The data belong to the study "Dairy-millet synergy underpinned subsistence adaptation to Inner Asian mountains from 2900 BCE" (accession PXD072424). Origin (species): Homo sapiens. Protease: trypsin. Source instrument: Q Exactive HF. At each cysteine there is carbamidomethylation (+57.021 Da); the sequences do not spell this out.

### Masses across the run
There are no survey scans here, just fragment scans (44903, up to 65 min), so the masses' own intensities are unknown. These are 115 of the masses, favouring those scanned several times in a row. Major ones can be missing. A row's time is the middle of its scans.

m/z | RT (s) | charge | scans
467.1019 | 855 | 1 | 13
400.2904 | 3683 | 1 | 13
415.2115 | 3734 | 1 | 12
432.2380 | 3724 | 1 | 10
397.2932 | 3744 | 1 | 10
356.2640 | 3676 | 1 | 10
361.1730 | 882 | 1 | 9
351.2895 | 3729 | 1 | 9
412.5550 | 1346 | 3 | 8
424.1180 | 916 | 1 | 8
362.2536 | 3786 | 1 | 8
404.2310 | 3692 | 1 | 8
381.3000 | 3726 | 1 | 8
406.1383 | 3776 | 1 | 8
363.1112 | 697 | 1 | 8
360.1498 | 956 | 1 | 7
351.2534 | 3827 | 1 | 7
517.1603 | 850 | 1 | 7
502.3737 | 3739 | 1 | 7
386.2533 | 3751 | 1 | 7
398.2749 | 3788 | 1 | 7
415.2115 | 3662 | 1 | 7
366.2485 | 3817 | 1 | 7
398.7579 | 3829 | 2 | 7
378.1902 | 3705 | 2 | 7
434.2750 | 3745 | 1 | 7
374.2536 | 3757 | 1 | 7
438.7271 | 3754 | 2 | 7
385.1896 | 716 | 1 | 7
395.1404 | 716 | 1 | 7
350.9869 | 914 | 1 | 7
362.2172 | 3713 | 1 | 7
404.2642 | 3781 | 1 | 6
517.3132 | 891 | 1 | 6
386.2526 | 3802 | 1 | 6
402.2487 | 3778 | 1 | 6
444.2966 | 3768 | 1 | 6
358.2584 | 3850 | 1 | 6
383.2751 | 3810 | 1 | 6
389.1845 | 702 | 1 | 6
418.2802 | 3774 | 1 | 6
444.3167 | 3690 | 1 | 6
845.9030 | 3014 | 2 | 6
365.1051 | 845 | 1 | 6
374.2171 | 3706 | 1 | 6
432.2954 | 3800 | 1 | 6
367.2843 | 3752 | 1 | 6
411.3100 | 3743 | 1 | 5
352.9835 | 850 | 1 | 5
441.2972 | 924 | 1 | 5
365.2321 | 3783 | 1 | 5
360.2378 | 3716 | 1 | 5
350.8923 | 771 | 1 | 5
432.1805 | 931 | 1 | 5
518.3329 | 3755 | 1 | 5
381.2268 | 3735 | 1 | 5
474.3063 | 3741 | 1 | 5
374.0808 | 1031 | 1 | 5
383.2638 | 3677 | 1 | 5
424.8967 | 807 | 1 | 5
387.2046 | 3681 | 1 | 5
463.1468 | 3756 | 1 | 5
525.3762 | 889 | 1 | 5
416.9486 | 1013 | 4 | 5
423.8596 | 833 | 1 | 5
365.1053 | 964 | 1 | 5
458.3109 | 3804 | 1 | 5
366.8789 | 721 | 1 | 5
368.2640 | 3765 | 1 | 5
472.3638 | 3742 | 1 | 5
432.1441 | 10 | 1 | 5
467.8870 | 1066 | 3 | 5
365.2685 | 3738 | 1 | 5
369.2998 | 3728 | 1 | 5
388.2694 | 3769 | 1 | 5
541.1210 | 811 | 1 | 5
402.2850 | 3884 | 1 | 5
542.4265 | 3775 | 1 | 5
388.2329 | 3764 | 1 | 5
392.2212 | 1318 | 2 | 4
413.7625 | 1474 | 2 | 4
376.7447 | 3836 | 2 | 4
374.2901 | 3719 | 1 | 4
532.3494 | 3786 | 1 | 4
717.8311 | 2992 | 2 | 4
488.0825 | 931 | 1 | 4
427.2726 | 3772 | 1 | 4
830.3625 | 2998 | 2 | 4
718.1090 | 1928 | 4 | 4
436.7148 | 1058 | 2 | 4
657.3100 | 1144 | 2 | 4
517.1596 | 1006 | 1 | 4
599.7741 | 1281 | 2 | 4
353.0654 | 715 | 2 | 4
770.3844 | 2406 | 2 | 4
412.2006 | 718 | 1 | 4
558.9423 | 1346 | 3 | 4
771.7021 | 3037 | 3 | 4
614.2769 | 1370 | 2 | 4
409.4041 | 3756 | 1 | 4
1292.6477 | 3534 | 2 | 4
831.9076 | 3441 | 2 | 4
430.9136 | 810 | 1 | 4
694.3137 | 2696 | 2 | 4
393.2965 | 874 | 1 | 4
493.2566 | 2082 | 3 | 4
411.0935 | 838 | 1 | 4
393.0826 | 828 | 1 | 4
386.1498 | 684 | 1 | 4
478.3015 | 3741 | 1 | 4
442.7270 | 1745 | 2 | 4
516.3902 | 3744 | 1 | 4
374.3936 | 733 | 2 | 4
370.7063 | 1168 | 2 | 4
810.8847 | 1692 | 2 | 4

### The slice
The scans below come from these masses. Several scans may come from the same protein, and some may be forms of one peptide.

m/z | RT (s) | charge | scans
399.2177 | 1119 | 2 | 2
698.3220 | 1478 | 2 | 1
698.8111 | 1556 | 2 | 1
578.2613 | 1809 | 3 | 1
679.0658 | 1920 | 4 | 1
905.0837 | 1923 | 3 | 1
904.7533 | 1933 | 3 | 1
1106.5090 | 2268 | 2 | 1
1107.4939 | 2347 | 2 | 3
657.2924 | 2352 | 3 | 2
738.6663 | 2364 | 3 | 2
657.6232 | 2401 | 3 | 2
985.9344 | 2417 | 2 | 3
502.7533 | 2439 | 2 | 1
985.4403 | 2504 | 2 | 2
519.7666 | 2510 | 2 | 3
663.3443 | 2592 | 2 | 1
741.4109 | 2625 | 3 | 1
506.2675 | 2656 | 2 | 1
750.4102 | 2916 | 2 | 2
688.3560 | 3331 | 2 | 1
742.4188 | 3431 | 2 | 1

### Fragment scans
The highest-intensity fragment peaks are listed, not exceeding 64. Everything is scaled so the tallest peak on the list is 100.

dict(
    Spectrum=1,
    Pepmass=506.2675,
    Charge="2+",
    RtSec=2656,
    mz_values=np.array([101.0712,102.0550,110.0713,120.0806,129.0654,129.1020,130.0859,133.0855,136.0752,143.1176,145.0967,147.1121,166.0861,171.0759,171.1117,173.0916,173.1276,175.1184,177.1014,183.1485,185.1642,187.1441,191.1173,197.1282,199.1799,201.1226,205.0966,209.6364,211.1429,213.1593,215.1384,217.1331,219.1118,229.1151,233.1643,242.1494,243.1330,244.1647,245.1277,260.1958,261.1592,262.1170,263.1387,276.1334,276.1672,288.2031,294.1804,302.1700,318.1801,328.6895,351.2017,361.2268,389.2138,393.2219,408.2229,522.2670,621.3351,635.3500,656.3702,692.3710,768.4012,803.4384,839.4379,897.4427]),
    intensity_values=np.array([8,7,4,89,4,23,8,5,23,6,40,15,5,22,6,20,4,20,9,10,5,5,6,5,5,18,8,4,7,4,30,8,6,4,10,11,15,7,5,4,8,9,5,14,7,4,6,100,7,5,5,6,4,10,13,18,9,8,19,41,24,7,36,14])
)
Peak annotations: 102.0550: imm E; 120.0806: imm F; 145.0967: a2+; 173.0916: b2+; 175.1184: y1+; 276.1334: AFG internal; 318.1801: y5++; 393.2219: y3+; 522.2670: y4+; 635.3500: y5+; 692.3710: y6+; 839.4379: y7+
Best match: TAFGIEFAR (99%)
From: Integrin alpha-11 (ITGA11, Q9UKX5)

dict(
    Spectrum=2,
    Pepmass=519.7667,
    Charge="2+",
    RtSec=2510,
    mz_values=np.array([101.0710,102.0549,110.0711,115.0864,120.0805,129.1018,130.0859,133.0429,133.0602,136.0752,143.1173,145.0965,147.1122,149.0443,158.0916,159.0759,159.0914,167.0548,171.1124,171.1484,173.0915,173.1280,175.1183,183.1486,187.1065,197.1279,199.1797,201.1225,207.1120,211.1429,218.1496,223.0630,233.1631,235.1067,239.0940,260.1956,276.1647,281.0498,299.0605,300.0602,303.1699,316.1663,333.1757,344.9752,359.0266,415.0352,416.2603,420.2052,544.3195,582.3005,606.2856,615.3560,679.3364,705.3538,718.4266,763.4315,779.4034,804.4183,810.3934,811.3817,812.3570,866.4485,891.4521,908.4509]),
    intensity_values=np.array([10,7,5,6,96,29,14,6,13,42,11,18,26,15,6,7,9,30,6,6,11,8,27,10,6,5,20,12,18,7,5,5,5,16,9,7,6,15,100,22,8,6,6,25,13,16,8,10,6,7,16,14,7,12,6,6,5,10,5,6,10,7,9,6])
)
Peak annotations: 120.0805: imm F; 129.1018: y1-H2O+; 130.0859: y1-NH3+; 145.0965: a2+; 147.1122: y1+; 159.0914: imm W; 173.0915: b2+; 201.1225: y2-NH3+; 218.1496: y2+; 866.4485: y7+
Best match: TATDVFWAK (30%)
From: Prothrombin (F2, P00734), if the peptide is right

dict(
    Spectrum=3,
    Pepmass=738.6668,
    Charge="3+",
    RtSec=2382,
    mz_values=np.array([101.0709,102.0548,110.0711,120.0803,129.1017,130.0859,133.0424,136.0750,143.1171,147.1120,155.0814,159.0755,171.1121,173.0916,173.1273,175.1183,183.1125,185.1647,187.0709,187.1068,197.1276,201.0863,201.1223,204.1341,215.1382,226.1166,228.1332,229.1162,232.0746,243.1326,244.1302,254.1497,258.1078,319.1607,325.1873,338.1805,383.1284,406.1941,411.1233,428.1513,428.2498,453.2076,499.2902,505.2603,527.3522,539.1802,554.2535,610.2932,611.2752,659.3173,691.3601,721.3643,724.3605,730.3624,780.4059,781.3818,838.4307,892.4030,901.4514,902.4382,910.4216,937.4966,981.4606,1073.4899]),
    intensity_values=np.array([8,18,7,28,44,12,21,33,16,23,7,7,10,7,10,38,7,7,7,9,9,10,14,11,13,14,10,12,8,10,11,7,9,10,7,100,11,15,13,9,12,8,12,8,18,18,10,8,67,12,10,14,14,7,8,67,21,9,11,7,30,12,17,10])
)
Peak annotations: 102.0548: imm E; 133.0424: imm C(cam); 136.0750: imm Y; 143.1171: GL-CO internal; 159.0755: GT internal; 171.1121: GL internal; 173.0916: AE-CO internal; 175.1183: y1+; 187.0709: EG internal; 201.0863: AE internal; 215.1382: LE-CO internal; 226.1166: b2-H2O+; 228.1332: GLG internal; 232.0746: AC internal; 243.1326: LE internal; 244.1302: b2+; 258.1078: AEG internal; 338.1805: y2+; 428.2498: b4+; 453.2076: y3+; 499.2902: b5+; 554.2535: y4+; 611.2752: y5+; 659.3173: b6+; 724.3605: y6+; 781.3818: y7+; 892.4030: y8-H2O+; 901.4514: b8+; 910.4216: y8+; 981.4606: y9+; 1073.4899: b10+
Best match: DKLAACLEGN[Deamidated]CAEGLGTN[Deamidated]YR (95%)
From: Prothrombin (F2, P00734)

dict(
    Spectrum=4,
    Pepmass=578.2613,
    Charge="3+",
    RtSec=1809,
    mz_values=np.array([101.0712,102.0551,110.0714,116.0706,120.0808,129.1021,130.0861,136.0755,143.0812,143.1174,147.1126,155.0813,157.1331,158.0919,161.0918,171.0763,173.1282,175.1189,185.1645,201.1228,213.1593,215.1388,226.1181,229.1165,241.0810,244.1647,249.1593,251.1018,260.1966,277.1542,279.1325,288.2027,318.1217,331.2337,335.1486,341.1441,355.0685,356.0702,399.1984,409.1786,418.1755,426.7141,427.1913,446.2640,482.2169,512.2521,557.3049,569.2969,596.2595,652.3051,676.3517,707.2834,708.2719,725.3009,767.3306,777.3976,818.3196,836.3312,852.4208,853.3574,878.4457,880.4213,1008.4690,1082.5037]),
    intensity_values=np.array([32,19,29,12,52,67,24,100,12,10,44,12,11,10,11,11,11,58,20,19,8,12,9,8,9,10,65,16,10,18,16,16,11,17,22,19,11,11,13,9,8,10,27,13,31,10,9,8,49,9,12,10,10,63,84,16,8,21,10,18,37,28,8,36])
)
Peak annotations: 101.0712: imm Q; 102.0551: imm E; 110.0714: imm H; 120.0808: imm F; 155.0813: PG internal; 158.0919: y1-NH3+; 161.0918: a2+; 171.0763: b2-H2O+; 175.1189: y1+; 201.1228: DL-CO internal; 226.1181: PGA internal; 229.1165: DL internal; 318.1217: y2-NH3+; 335.1486: y2+; 341.1441: PGAD internal; 399.1984: a4+; 409.1786: b4-H2O+; 418.1755: y6-H2O++; 427.1913: b4+; 482.2169: y3+; 596.2595: y4+; 652.3051: b7+; 707.2834: y5-H2O+; 708.2719: y5-NH3+; 725.3009: y5+; 767.3306: b8+; 836.3312: y6-NH3+; 852.4208: a9+; 853.3574: y6+; 880.4213: b9+; 1008.4690: b10+
Best match: STTHPGADLQENFCR (99%)
From: Prothrombin (F2, P00734)

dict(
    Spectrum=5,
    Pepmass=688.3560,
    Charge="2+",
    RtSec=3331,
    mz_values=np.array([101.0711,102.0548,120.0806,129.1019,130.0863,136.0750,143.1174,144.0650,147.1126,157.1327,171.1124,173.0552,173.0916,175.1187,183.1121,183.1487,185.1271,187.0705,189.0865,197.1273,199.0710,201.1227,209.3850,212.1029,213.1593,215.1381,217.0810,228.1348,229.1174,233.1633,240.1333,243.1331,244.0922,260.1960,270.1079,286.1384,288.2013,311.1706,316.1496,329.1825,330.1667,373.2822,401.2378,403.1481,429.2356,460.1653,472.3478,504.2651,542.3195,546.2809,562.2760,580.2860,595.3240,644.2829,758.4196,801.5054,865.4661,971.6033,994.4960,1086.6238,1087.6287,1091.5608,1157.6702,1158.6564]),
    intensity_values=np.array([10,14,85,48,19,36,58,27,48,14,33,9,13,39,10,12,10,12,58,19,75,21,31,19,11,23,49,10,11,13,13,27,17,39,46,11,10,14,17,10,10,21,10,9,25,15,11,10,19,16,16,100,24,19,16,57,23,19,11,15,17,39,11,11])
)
Peak annotations: 102.0548: imm E; 120.0806: imm F; 129.1019: y1-H2O+; 130.0863: y1-NH3+; 143.1174: a2+; 147.1126: y1+; 171.1124: b2+; 260.1960: y2+; 504.2651: y4+; 546.2809: y9++; 865.4661: y7+; 1091.5608: y9+
Best match: GINPETFLN[Deamidated]EIK (95%)
From: Integrin alpha-11 (ITGA11, Q9UKX5)

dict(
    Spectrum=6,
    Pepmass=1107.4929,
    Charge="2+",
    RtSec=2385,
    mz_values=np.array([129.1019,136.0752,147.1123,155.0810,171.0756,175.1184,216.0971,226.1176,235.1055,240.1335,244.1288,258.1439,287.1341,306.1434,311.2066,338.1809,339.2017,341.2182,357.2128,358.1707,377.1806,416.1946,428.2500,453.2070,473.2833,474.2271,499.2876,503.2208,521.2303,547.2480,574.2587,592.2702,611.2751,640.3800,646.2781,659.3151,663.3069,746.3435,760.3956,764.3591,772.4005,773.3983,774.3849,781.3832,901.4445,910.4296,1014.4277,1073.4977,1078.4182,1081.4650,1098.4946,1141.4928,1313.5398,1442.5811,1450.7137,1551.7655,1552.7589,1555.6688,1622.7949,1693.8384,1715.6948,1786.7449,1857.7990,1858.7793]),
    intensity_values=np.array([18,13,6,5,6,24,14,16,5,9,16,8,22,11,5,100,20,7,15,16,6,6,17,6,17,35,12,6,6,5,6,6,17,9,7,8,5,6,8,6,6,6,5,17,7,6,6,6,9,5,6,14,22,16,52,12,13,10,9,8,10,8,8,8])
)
Same neutral mass as scan 3, at another charge and at about the same time. Recurring here: scan 3's b8+, b10+, y1+, y2+, y3+, y5+, y7+ and y8+.
Peak annotations: 136.0752: imm Y; 175.1184: y1+; 226.1176: b2-H2O+; 244.1288: b2+; 338.1809: y2+; 339.2017: b3-H2O+; 357.2128: b3+; 416.1946: LAAC internal; 428.2500: b4+; 453.2070: y3+; 499.2876: b5+; 611.2751: y5+; 659.3151: b6+; 764.3591: y7-NH3+; 772.4005: b7+; 781.3832: y7+; 901.4445: b8+; 910.4296: y8+; 1073.4977: b10+; 1098.4946: precursor-H2O++; 1141.4928: y10+; 1313.5398: y12+; 1442.5811: y13+; 1555.6688: y14+; 1715.6948: y15+; 1786.7449: y16+; 1858.7793: b18-H2O+
Best match: DKLAACLEGN[Deamidated]CAEGLGTN[Deamidated]YR (98%)
From: Prothrombin (F2, P00734)

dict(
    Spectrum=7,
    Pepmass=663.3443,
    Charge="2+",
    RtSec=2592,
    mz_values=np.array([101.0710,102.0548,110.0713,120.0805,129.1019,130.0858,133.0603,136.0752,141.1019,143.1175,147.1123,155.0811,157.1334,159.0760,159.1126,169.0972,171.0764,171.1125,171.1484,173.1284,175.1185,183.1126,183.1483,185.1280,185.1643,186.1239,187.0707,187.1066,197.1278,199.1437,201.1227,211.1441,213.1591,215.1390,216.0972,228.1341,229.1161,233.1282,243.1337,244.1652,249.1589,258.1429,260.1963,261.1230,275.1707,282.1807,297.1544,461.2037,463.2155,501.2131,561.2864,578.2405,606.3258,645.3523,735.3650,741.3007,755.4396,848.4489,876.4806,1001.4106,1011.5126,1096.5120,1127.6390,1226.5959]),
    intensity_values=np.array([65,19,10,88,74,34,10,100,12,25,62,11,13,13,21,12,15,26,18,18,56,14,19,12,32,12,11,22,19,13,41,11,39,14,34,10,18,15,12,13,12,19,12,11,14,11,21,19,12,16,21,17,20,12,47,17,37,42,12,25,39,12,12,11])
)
Peak annotations: 101.0710: imm Q; 102.0548: imm E; 129.1019: y1-H2O+; 130.0858: y1-NH3+; 136.0752: imm Y; 147.1123: y1+; 159.1126: a2+; 169.0972: b2-H2O+; 187.1066: b2+; 258.1429: y2-NH3+; 275.1707: y2+; 297.1544: b3-H2O+; 461.2037: b4-NH3+; 561.2864: y8-H2O++; 606.3258: y4+; 735.3650: y5+; 848.4489: y6+; 1011.5126: y7+; 1226.5959: y9+
Best match: VSQYIEW[Dioxidation]LQK (90%)
From: Coagulation factor VII (F7, P08709)

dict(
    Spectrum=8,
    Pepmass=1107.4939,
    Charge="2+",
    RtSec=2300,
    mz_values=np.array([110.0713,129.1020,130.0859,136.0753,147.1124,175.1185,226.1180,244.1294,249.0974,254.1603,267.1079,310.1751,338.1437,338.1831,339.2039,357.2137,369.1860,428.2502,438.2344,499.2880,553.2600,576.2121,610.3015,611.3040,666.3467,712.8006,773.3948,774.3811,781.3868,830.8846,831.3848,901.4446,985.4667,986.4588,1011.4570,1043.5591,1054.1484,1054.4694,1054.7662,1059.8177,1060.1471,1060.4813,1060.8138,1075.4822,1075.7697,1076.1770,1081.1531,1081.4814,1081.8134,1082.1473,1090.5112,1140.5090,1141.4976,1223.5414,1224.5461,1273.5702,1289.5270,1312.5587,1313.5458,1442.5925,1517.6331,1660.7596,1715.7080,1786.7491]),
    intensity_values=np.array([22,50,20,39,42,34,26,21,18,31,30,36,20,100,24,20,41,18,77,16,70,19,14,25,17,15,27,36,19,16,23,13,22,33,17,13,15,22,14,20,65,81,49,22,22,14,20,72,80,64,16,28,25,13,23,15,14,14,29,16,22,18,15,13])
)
The same precursor as scan 6. The peaks in common include scan 6's y1+, y2+, y7+, y10+, y12+, y13+, y15+ and y16+.
Peak annotations: 136.0753: imm Y; 175.1185: y1+; 226.1180: b2-H2O+; 244.1294: b2+; 338.1831: y2+; 339.2039: b3-H2O+; 357.2137: b3+; 428.2502: b4+; 499.2880: b5+; 712.8006: y13-H2O++; 781.3868: y7+; 901.4446: b8+; 1141.4976: y10+; 1313.5458: y12+; 1442.5925: y13+; 1715.7080: y15+; 1786.7491: y16+
Best match: DKLAACLEGN[Deamidated]CAEGLGTN[Deamidated]YR (95%)
From: Prothrombin (F2, P00734)

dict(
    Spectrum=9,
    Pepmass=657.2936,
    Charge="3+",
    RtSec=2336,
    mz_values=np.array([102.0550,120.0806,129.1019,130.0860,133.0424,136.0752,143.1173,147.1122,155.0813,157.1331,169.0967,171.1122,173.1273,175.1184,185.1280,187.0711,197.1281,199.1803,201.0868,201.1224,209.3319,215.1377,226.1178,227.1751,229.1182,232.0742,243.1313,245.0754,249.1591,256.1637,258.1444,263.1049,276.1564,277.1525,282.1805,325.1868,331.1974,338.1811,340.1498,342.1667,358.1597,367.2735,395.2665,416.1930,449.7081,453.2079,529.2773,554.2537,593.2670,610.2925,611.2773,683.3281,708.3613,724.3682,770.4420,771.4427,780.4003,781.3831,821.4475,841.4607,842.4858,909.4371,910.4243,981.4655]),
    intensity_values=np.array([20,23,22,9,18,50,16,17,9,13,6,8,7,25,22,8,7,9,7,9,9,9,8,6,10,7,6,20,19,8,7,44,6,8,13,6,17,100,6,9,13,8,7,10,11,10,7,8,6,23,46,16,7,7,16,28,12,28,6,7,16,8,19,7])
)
Against scan 6, the neutral mass is about 244.11 Da lighter. Recurring here: scan 6's y1+, y2+, y3+, y5+, y7+ and y8+.
Peak annotations: 102.0550: imm E; 133.0424: imm C(cam); 136.0752: imm Y; 157.1331: a2+; 175.1184: y1+; 185.1280: b2+; 256.1637: b3+; 338.1811: y2+; 416.1930: b4+; 453.2079: y3+; 529.2773: b5+; 554.2537: y4+; 593.2670: y5-H2O+; 611.2773: y5+; 724.3682: y6+; 781.3831: y7+; 910.4243: y8+; 981.4655: y9+
Best match: LAACLEGNCAEGLGTN[Deamidated]YR (99%)
From: Prothrombin (F2, P00734)

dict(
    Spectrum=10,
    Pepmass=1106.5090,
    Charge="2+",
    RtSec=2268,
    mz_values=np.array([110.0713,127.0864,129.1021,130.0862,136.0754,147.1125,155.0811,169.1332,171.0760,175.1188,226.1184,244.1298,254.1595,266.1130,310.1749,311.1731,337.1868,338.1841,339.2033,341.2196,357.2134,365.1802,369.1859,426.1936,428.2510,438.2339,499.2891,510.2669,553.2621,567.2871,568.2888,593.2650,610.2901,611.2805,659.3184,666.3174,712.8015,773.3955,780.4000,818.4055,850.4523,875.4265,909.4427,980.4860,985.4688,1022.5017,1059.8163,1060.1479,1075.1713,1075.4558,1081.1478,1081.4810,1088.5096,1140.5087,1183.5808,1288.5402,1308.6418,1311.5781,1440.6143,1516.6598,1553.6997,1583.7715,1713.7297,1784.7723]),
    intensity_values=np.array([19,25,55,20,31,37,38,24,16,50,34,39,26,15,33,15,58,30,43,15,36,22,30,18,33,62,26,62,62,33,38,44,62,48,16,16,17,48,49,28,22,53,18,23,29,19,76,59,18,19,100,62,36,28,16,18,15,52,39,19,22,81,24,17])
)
Against scan 6, this peptide measures about 1.97 Da lighter. The peaks in common include scan 6's b2+, b3+, b4+, b5+, b6+, y1+ and y2+. Moved by the same mass: that scan's y12+ to 1311.5781, y13+ to 1440.6143, y14+ to 1553.6997, y15+ to 1713.7297, y16+ to 1784.7723.
Peak annotations: 136.0754: imm Y; 175.1188: y1+; 226.1184: b2-H2O+; 244.1298: b2+; 338.1841: y2+; 339.2033: b3-H2O+; 357.2134: b3+; 428.2510: b4+; 499.2891: b5+; 593.2650: y5-NH3+; 610.2901: y5+; 659.3184: b6+; 780.4000: y7+; 909.4427: y8+; 980.4860: y9+; 1140.5087: y10+; 1311.5781: y12+; 1440.6143: y13+; 1553.6997: y14+; 1713.7297: y15+; 1784.7723: y16+
Best match: DKLAACLEGNCAEGLGTNYR (99%)
From: Prothrombin (F2, P00734)

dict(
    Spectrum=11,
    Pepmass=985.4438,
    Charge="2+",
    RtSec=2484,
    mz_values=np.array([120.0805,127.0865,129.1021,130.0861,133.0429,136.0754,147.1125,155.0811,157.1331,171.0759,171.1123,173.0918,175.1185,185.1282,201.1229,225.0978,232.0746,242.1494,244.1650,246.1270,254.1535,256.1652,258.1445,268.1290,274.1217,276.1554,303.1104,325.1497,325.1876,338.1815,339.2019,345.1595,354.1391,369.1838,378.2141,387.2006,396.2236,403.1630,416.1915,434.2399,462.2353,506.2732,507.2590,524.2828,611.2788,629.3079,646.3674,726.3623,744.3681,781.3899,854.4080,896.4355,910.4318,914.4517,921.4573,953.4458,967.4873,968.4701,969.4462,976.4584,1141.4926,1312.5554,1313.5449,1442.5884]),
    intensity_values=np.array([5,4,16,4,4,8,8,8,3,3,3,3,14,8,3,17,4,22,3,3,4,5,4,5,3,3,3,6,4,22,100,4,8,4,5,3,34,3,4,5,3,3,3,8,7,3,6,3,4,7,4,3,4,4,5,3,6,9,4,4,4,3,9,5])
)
The same neutral mass as scan 9, at another charge, but 2 min later. Shared peaks include scan 9's b2+, b3+, b4+, y1+, y2+, y5+, y7+ and y8+.
Peak annotations: 133.0429: imm C(cam); 136.0754: imm Y; 157.1331: a2+; 175.1185: y1+; 185.1282: b2+; 256.1652: b3+; 338.1815: y2+; 416.1915: b4+; 611.2788: y5+; 781.3899: y7+; 910.4318: y8+; 1141.4926: y10+; 1312.5554: y12+
Best match: LAACLEGNCAEGLGTN[Deamidated]YR (98%)
From: Prothrombin (F2, P00734)

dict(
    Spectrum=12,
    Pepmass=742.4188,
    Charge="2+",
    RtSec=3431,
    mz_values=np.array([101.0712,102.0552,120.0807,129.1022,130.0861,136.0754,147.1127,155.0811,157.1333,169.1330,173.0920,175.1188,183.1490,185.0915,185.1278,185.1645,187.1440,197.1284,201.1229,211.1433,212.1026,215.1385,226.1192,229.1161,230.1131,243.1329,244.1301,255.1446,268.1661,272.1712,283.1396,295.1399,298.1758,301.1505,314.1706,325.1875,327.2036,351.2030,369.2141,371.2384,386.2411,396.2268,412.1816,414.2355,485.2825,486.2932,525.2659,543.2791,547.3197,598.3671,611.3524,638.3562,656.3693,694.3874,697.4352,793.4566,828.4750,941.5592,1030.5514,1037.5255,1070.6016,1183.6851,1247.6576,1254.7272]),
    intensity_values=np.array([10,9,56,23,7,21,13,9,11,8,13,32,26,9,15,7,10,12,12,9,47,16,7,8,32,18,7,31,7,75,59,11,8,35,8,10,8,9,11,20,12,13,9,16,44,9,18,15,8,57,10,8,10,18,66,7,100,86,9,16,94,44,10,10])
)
Peak annotations: 101.0712: a2+; 102.0552: imm E; 155.0811: AT-H2O internal; 157.1333: AL-CO internal; 169.1330: VP-CO internal; 173.0920: AT internal; 175.1188: y1+; 185.1278: AL internal; 197.1284: VP internal; 212.1026: b3-H2O+; 215.1385: LE-CO internal; 226.1192: ATA-H2O internal; 230.1131: b3+; 243.1329: LE internal; 244.1301: ATA internal; 255.1446: y2-NH3+; 272.1712: y2+; 283.1396: b4-H2O+; 301.1505: b4+; 314.1706: ALE internal; 327.2036: VLN internal; 371.2384: y3+; 386.2411: a5+; 396.2268: b5-H2O+; 414.2355: b5+; 485.2825: y4+; 525.2659: b6-H2O+; 543.2791: b6+; 598.3671: y5+; 638.3562: b7-H2O+; 697.4352: y6+; 828.4750: y7+; 941.5592: y8+; 1070.6016: y9+; 1183.6851: y10+; 1254.7272: y11+
Best match: GATALELMVLNVPR (99%)
From: Coagulation factor VII (F7, P08709)

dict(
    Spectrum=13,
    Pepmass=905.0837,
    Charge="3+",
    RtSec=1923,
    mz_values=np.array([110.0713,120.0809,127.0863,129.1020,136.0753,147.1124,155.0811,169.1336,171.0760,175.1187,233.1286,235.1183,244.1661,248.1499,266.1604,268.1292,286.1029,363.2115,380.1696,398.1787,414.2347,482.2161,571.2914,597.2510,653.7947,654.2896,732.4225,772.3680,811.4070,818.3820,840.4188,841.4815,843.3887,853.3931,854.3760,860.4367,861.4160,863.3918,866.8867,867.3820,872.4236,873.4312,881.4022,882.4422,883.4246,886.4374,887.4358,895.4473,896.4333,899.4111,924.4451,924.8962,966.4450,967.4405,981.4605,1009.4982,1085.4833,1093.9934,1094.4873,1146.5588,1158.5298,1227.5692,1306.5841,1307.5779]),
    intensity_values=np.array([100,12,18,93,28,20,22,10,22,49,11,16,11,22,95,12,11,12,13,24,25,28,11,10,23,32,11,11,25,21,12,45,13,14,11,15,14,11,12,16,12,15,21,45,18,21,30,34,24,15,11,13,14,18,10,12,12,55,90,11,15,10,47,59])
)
Peak annotations: 110.0713: imm H; 120.0809: imm F; 136.0753: imm Y; 175.1187: y1+; 233.1286: a2+; 363.2115: PHK internal; 380.1696: b3-H2O+; 398.1787: b3+; 482.2161: y3+; 597.2510: y4+; 654.2896: y11++; 772.3680: b14-NH3++; 818.3820: y21+++; 867.3820: y15++; 899.4111: precursor-NH3+++; 924.8962: y16++; 967.4405: y7+; 1085.4833: y19-H2O++; 1094.4873: y19++; 1158.5298: y20++; 1307.5779: y11+
Best match: YPHKPEIN[Deamidated]STTHPGADLQEN[Deamidated]FCR (85%)
From: Prothrombin (F2, P00734)

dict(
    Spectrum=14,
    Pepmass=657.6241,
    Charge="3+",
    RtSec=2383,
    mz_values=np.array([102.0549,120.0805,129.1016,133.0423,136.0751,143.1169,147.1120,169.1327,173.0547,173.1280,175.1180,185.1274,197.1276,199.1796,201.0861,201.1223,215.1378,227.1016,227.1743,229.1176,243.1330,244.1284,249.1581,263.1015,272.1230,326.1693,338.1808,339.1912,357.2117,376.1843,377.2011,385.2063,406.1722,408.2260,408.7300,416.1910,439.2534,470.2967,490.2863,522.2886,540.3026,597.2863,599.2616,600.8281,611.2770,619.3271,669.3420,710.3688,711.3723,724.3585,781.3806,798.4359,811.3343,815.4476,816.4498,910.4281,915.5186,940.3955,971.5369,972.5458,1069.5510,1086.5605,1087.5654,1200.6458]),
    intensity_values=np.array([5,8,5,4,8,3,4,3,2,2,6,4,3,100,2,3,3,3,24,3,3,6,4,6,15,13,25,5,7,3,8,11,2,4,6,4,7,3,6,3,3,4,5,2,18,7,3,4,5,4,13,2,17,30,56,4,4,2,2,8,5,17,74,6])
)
Relative to scan 11, this peptide measures about 0.98 Da heavier. Shared peaks include that scan's b2+, b4+, y1+, y2+, y5+, y7+ and y8+.
Peak annotations: 102.0549: imm E; 133.0423: imm C(cam); 136.0751: imm Y; 175.1180: y1+; 185.1274: b2+; 338.1808: y2+; 416.1910: b4+; 611.2770: y5+; 724.3585: y6+; 781.3806: y7+; 910.4281: y8+
Best match: LAACLEGN[Deamidated]CAEGLGTN[Deamidated]YR (85%)
From: Prothrombin (F2, P00734)

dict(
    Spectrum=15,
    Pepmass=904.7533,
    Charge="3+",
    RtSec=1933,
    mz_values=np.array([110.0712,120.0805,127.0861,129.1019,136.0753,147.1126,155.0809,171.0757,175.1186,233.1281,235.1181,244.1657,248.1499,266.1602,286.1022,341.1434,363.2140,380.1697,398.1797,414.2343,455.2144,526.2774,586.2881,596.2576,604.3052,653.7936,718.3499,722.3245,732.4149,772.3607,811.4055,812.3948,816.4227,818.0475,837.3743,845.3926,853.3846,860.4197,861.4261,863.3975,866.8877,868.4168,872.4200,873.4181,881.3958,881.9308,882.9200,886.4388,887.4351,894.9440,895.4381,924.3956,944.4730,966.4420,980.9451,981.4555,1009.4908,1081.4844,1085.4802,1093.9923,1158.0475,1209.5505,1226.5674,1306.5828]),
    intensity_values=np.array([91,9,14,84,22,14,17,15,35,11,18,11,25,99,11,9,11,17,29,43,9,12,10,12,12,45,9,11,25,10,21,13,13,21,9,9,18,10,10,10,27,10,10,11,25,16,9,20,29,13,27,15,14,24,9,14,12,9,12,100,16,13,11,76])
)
Compared with scan 13, this peptide measures about 0.99 Da lighter. Recurring here: scan 13's b3+ and y1+. Shifted by that mass, divided by the ion's charge: scan 13's y4+ to 596.2576, y7+ to 966.4420, y11+ to 1306.5828, y11++ to 653.7936, y15++ to 866.8877.
Peak annotations: 110.0712: imm H; 120.0805: imm F; 127.0861: PG-CO internal; 136.0753: imm Y; 155.0809: PG internal; 175.1186: y1+; 233.1281: a2+; 235.1181: PH internal; 266.1602: HK internal; 341.1434: PGAD internal; 363.2140: PHK internal; 380.1697: b3-H2O+; 398.1797: b3+; 455.2144: PEIN[Deamidated] internal; 526.2774: b4+; 596.2576: y4+; 653.7936: y11++; 722.3245: y12++; 772.3607: b14-NH3++; 818.0475: y21+++; 866.8877: y15++; 924.3956: y16++; 966.4420: y7+; 980.9451: y17++; 981.4555: y17++ M+1; 1081.4844: y8+; 1085.4802: y19-NH3++; 1093.9923: y19++; 1158.0475: y20++; 1226.5674: y21++; 1306.5828: y11+
Best match: YPHKPEIN[Deamidated]STTHPGADLQENFCR (98%)
From: Prothrombin (F2, P00734)

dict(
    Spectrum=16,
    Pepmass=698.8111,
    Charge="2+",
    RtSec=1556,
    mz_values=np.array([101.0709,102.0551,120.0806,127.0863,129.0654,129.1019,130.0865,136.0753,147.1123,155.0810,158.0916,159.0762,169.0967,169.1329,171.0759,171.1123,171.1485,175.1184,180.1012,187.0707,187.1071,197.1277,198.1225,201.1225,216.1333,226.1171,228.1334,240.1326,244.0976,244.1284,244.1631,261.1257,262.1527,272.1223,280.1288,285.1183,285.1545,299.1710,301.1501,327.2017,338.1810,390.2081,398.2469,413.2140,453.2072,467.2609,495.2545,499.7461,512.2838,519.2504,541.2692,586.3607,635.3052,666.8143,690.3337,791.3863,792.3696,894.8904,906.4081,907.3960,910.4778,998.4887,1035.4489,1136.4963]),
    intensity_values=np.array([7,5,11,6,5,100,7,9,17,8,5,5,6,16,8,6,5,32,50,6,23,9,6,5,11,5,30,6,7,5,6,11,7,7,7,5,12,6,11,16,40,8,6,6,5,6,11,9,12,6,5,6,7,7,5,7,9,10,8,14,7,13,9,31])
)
Peak annotations: 101.0709: imm Q; 158.0916: y1-NH3+; 175.1184: y1+; 197.1277: b2-CH4SO+; 261.1257: b2+; 262.1527: y2+; 390.2081: y3+; 519.2504: y4+; 666.8143: precursor-CH4SO++; 792.3696: y6+; 907.3960: y7+; 1035.4489: y8+; 1136.4963: y9+
Best match: LM[Oxidation]TQDCLQ[Deamidated]QSR (90%) or LM[Oxidation]TQDCLQQ[Deamidated]SR (5%)
The peaks do not settle the modification site.
From: Coagulation factor VII (F7, P08709)

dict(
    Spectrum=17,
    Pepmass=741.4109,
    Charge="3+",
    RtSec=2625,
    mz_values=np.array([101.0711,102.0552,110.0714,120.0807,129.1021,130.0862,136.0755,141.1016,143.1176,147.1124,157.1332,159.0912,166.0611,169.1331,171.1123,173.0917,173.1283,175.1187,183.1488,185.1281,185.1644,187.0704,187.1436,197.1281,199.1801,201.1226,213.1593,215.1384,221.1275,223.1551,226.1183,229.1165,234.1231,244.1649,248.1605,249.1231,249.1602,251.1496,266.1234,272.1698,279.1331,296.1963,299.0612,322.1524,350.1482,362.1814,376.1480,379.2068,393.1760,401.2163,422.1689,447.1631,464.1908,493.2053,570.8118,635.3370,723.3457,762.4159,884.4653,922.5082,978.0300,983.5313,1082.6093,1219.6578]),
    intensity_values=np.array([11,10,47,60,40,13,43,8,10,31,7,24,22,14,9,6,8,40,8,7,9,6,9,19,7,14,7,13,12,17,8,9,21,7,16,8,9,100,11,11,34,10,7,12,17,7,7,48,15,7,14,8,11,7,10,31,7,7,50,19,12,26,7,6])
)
Peak annotations: 101.0711: imm Q; 102.0552: imm E; 110.0714: imm H; 175.1187: y1+; 223.1551: a2+; 251.1496: b2+; 296.1963: PVV internal; 362.1814: b3-NH3+; 379.2068: b3+; 401.2163: y3+; 570.8118: b10++; 884.4653: y7+; 922.5082: y16++; 978.0300: y17-NH3++; 983.5313: y8+; 1082.6093: y9+; 1219.6578: y10+
Best match: LHQPVVLTDHVVPLCLPER (90%)
From: Coagulation factor VII (F7, P08709)

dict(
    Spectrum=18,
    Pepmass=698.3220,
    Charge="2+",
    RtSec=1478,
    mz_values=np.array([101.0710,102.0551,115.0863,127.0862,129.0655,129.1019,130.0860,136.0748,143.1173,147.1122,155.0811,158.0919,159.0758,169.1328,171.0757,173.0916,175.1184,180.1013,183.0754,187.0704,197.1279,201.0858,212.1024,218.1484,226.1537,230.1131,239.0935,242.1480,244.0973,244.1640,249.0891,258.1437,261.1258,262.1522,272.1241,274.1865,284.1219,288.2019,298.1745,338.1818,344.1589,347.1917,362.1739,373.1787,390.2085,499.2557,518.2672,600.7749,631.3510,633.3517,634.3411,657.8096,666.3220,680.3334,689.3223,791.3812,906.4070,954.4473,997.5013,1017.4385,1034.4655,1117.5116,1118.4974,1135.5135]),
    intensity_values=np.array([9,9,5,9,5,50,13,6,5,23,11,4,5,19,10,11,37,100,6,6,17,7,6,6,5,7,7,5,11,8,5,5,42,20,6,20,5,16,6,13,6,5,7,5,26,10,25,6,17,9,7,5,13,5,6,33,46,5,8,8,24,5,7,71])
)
Relative to scan 16, the neutral mass is about 0.98 Da lighter. The peaks in common include that scan's b2+, y1+, y2+ and y3+. Moved by the same mass: that scan's y4+ to 518.2672, y6+ to 791.3812, y7+ to 906.4070, y8+ to 1034.4655, y9+ to 1135.5135.
Peak annotations: 101.0710: imm Q; 158.0919: y1-NH3+; 175.1184: y1+; 197.1279: b2-CH4SO+; 212.1024: TQ-H2O internal; 230.1131: TQ internal; 242.1480: LQ internal; 249.0891: M[Oxidation]T internal; 261.1258: b2+; 262.1522: y2+; 298.1745: b3-CH4SO+; 344.1589: b3-H2O+; 362.1739: b3+; 373.1787: y3-NH3+; 390.2085: y3+; 518.2672: y4+; 631.3510: y5+; 666.3220: precursor-CH4SO++; 791.3812: y6+; 906.4070: y7+; 1017.4385: y8-NH3+; 1034.4655: y8+; 1117.5116: y9-H2O+; 1118.4974: y9-NH3+; 1135.5135: y9+
Best match: LM[Oxidation]TQDCLQQSR (99%)
From: Coagulation factor VII (F7, P08709)

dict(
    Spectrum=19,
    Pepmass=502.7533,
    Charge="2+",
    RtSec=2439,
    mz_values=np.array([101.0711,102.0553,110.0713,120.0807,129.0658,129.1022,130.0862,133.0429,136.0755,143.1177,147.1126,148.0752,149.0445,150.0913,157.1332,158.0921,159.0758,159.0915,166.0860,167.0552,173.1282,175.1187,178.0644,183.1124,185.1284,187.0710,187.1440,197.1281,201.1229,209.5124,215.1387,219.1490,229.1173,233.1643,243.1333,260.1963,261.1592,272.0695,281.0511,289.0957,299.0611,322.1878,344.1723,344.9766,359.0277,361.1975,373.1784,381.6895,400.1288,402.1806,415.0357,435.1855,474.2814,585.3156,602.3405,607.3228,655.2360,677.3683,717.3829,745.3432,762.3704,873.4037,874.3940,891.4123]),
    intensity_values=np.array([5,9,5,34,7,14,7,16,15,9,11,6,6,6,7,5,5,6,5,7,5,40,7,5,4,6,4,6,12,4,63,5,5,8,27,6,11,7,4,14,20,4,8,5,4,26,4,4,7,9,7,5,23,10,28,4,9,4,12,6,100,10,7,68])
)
Peak annotations: 101.0711: imm Q; 102.0553: imm E; 133.0429: imm C(cam); 158.0921: y1-NH3+; 159.0915: imm W; 175.1187: y1+; 215.1387: a2+; 243.1333: b2+; 289.0957: CQ internal; 344.1723: y2-NH3+; 361.1975: y2+; 373.1784: y5-NH3++; 381.6895: y5++; 402.1806: CQL internal; 474.2814: y3+; 585.3156: y4-NH3+; 602.3405: y4+; 745.3432: y5-NH3+; 762.3704: y5+; 873.4037: y6-H2O+; 874.3940: y6-NH3+; 891.4123: y6+
Best match: IECQLWR (99%)
From: Prothrombin (F2, P00734)

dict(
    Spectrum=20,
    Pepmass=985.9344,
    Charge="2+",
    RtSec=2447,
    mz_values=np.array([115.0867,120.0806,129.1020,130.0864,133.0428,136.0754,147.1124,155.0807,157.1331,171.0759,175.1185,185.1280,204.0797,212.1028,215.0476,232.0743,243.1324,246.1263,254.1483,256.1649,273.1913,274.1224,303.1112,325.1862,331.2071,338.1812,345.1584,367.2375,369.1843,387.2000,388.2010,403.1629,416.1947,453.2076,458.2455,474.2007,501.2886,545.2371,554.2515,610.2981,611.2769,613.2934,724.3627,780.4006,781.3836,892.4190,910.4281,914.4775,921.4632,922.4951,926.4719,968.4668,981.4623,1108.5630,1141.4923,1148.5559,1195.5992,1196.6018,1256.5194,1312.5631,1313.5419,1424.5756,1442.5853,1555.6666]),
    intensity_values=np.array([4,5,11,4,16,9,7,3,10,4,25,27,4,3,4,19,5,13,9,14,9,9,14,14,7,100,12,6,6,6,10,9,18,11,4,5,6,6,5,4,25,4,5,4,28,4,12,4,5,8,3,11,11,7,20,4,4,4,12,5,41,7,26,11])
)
The same neutral mass as scan 14, in a different charge state. Recurring here: scan 14's b2+, b4+, y1+, y2+, y5+, y6+, y7+ and y8+.
Peak annotations: 133.0428: imm C(cam); 136.0754: imm Y; 157.1331: a2+; 175.1185: y1+; 185.1280: b2+; 204.0797: AC-CO internal; 232.0743: AC internal; 243.1324: LE internal; 246.1263: CL-CO internal; 256.1649: b3+; 274.1224: CL internal; 303.1112: AAC internal; 338.1812: y2+; 345.1584: ACL internal; 388.2010: a4+; 403.1629: CLE internal; 416.1947: b4+; 453.2076: y3+; 474.2007: ACLE internal; 554.2515: y4+; 611.2769: y5+; 724.3627: y6+; 781.3836: y7+; 892.4190: y8-H2O+; 910.4281: y8+; 981.4623: y9+; 1141.4923: y10+; 1256.5194: y11+; 1313.5419: y12+; 1424.5756: y13-H2O+; 1442.5853: y13+; 1555.6666: y14+
Best match: LAACLEGN[Deamidated]CAEGLGTN[Deamidated]YR (99%)
From: Prothrombin (F2, P00734)

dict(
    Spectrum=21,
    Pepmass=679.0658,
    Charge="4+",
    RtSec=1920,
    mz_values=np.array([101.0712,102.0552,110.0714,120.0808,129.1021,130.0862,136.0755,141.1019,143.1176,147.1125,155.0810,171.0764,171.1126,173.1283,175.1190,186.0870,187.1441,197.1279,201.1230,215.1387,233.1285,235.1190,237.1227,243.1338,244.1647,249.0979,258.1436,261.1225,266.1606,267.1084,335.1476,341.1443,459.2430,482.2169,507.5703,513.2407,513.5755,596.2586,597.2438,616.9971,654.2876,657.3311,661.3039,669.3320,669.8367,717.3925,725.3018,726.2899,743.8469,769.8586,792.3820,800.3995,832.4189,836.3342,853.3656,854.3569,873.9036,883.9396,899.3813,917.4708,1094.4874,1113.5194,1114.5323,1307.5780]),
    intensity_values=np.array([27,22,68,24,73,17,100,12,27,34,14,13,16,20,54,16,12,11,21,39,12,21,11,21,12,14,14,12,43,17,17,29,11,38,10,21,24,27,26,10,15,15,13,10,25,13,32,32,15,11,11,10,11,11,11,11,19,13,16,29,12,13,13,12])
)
Same neutral mass as scan 13, at another charge and at about the same time. The peaks in common include scan 13's y1+, y3+, y4+, y11+, y11++ and y19++.
Peak annotations: 101.0712: imm Q; 102.0552: imm E; 110.0714: imm H; 120.0808: imm F; 136.0755: imm Y; 175.1190: y1+; 233.1285: a2+; 261.1225: b2+; 335.1476: y2+; 341.1443: PGAD internal; 482.2169: y3+; 597.2438: y4+; 654.2876: y11++; 726.2899: y5+; 743.8469: b13-NH3++; 836.3342: y6-H2O+; 854.3569: y6+; 873.9036: b16++; 1094.4874: y19++; 1307.5780: y11+
Best match: YPHKPEIN[Deamidated]STTHPGADLQEN[Deamidated]FCR (55%) or YPHKPEIN[Deamidated]STTHPGADLQ[Deamidated]ENFCR (30%)
The peaks do not settle the modification site.
From: Prothrombin (F2, P00734)

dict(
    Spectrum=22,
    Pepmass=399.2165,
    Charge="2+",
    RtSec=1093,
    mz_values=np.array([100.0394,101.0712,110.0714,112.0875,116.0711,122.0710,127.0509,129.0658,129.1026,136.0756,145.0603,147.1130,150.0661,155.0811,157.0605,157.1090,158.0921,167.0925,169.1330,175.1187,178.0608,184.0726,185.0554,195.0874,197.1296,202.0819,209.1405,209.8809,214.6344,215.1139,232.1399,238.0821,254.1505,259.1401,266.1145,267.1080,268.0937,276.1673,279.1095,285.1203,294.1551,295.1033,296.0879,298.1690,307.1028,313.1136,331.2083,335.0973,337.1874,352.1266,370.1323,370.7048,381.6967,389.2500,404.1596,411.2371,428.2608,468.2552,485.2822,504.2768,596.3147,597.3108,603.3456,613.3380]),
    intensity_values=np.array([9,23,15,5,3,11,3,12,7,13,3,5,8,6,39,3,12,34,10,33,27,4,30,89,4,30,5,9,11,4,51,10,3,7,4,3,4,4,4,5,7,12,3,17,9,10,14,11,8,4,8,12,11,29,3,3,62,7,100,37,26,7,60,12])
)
Peak annotations: 110.0714: imm H; 112.0875: imm R-NH3; 157.1090: y1-H2O+; 158.0921: y1-NH3+; 167.0925: a2+; 175.1187: y1+; 195.0874: b2+; 259.1401: y2-NH3+; 276.1673: y2+; 294.1551: b3+; 370.7048: y6++; 389.2500: y3+; 504.2768: y4+; 603.3456: y5+
Best match: GHVN[Deamidated]ITR (99%)
From: Prothrombin (F2, P00734)

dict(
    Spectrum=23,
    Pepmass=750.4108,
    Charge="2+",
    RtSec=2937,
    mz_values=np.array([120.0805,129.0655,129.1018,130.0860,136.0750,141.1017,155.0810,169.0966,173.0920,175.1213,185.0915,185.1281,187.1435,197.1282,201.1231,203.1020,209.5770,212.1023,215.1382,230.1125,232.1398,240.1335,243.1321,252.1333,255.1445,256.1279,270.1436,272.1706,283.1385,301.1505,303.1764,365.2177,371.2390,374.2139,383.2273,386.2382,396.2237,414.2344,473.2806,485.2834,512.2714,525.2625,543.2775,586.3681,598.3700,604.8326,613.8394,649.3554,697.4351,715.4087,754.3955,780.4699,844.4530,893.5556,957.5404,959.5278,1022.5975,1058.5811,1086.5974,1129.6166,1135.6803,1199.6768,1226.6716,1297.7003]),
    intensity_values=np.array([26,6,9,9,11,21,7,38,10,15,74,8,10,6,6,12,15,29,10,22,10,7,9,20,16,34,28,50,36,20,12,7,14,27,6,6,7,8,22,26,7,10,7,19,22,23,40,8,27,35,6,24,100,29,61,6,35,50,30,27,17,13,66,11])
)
Compared with scan 12, this peptide measures about 15.98 Da heavier. Recurring here: scan 12's b5+, b6+, y1+, y2+, y3+, y4+, y5+ and y6+. Shifted by that mass: scan 12's y9+ to 1086.5974, y10+ to 1199.6768.
Peak annotations: 129.0655: b2+; 175.1213: y1+; 212.1023: b3-H2O+; 230.1125: b3+; 255.1445: y2-NH3+; 272.1706: y2+; 283.1385: b4-H2O+; 301.1505: b4+; 371.2390: y3+; 386.2382: a5+; 396.2237: b5-H2O+; 414.2344: b5+; 473.2806: LM[Oxidation]VL internal; 485.2834: y4+; 525.2625: b6-H2O+; 543.2775: b6+; 598.3700: y5+; 697.4351: y6+; 780.4699: y7-CH4SO+; 893.5556: y8-CH4SO+; 1022.5975: y9-CH4SO+; 1086.5974: y9+; 1135.6803: y10-CH4SO+; 1199.6768: y10+
Best match: GATALELM[Oxidation]VLNVPR (90%)
From: Coagulation factor VII (F7, P08709)

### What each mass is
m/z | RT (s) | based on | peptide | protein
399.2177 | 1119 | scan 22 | GHVN[Deamidated]ITR | F2
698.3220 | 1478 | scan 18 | LM[Oxidation]TQDCLQQSR | F7
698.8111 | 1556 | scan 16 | LM[Oxidation]TQDCLQ[Deamidated]QSR (site uncertain) | F7
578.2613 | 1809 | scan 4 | STTHPGADLQENFCR | F2
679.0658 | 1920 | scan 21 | YPHKPEIN[Deamidated]STTHPGADLQEN[Deamidated]FCR (site uncertain) | F2
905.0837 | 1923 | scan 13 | YPHKPEIN[Deamidated]STTHPGADLQEN[Deamidated]FCR | F2
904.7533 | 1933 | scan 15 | YPHKPEIN[Deamidated]STTHPGADLQENFCR | F2
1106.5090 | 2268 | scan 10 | DKLAACLEGNCAEGLGTNYR | F2
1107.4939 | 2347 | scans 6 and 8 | DKLAACLEGN[Deamidated]CAEGLGTN[Deamidated]YR | F2
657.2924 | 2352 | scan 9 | LAACLEGNCAEGLGTN[Deamidated]YR | F2
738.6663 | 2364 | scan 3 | DKLAACLEGN[Deamidated]CAEGLGTN[Deamidated]YR | F2
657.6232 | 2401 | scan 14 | LAACLEGN[Deamidated]CAEGLGTN[Deamidated]YR | F2
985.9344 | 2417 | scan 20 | LAACLEGN[Deamidated]CAEGLGTN[Deamidated]YR | F2
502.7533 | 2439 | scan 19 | IECQLWR | F2
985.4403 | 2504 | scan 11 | LAACLEGNCAEGLGTN[Deamidated]YR | F2
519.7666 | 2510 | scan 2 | TATDVFWAK (only a guess) | F2, if the peptide is right
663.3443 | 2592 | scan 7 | VSQYIEW[Dioxidation]LQK | F7
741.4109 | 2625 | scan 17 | LHQPVVLTDHVVPLCLPER | F7
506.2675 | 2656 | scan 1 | TAFGIEFAR | ITGA11
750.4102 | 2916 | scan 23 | GATALELM[Oxidation]VLNVPR | F7
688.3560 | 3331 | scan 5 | GINPETFLN[Deamidated]EIK | ITGA11
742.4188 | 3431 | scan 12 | GATALELMVLNVPR | F7

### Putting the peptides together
- Scans 1 and 5: 2 peptides of Integrin alpha-11 (ITGA11, Q9UKX5). These scans cover residues 242-250 and 307-318 of its 1188 residues.
- Scans 3, 4, 6, 8, 9, 10, 11, 13, 14, 15, 19, 20, 21 and 22: 6 peptides of Prothrombin (F2, P00734). These scans cover residues 98-124, 127-133 and 136-158 of its 622 residues. Scan 2 may belong here too.
- Scans 7, 12, 16, 17, 18 and 23: 4 peptides of Coagulation factor VII (F7, P08709). These scans cover residues 308-326, 351-375 and 440-449 of its 466 residues.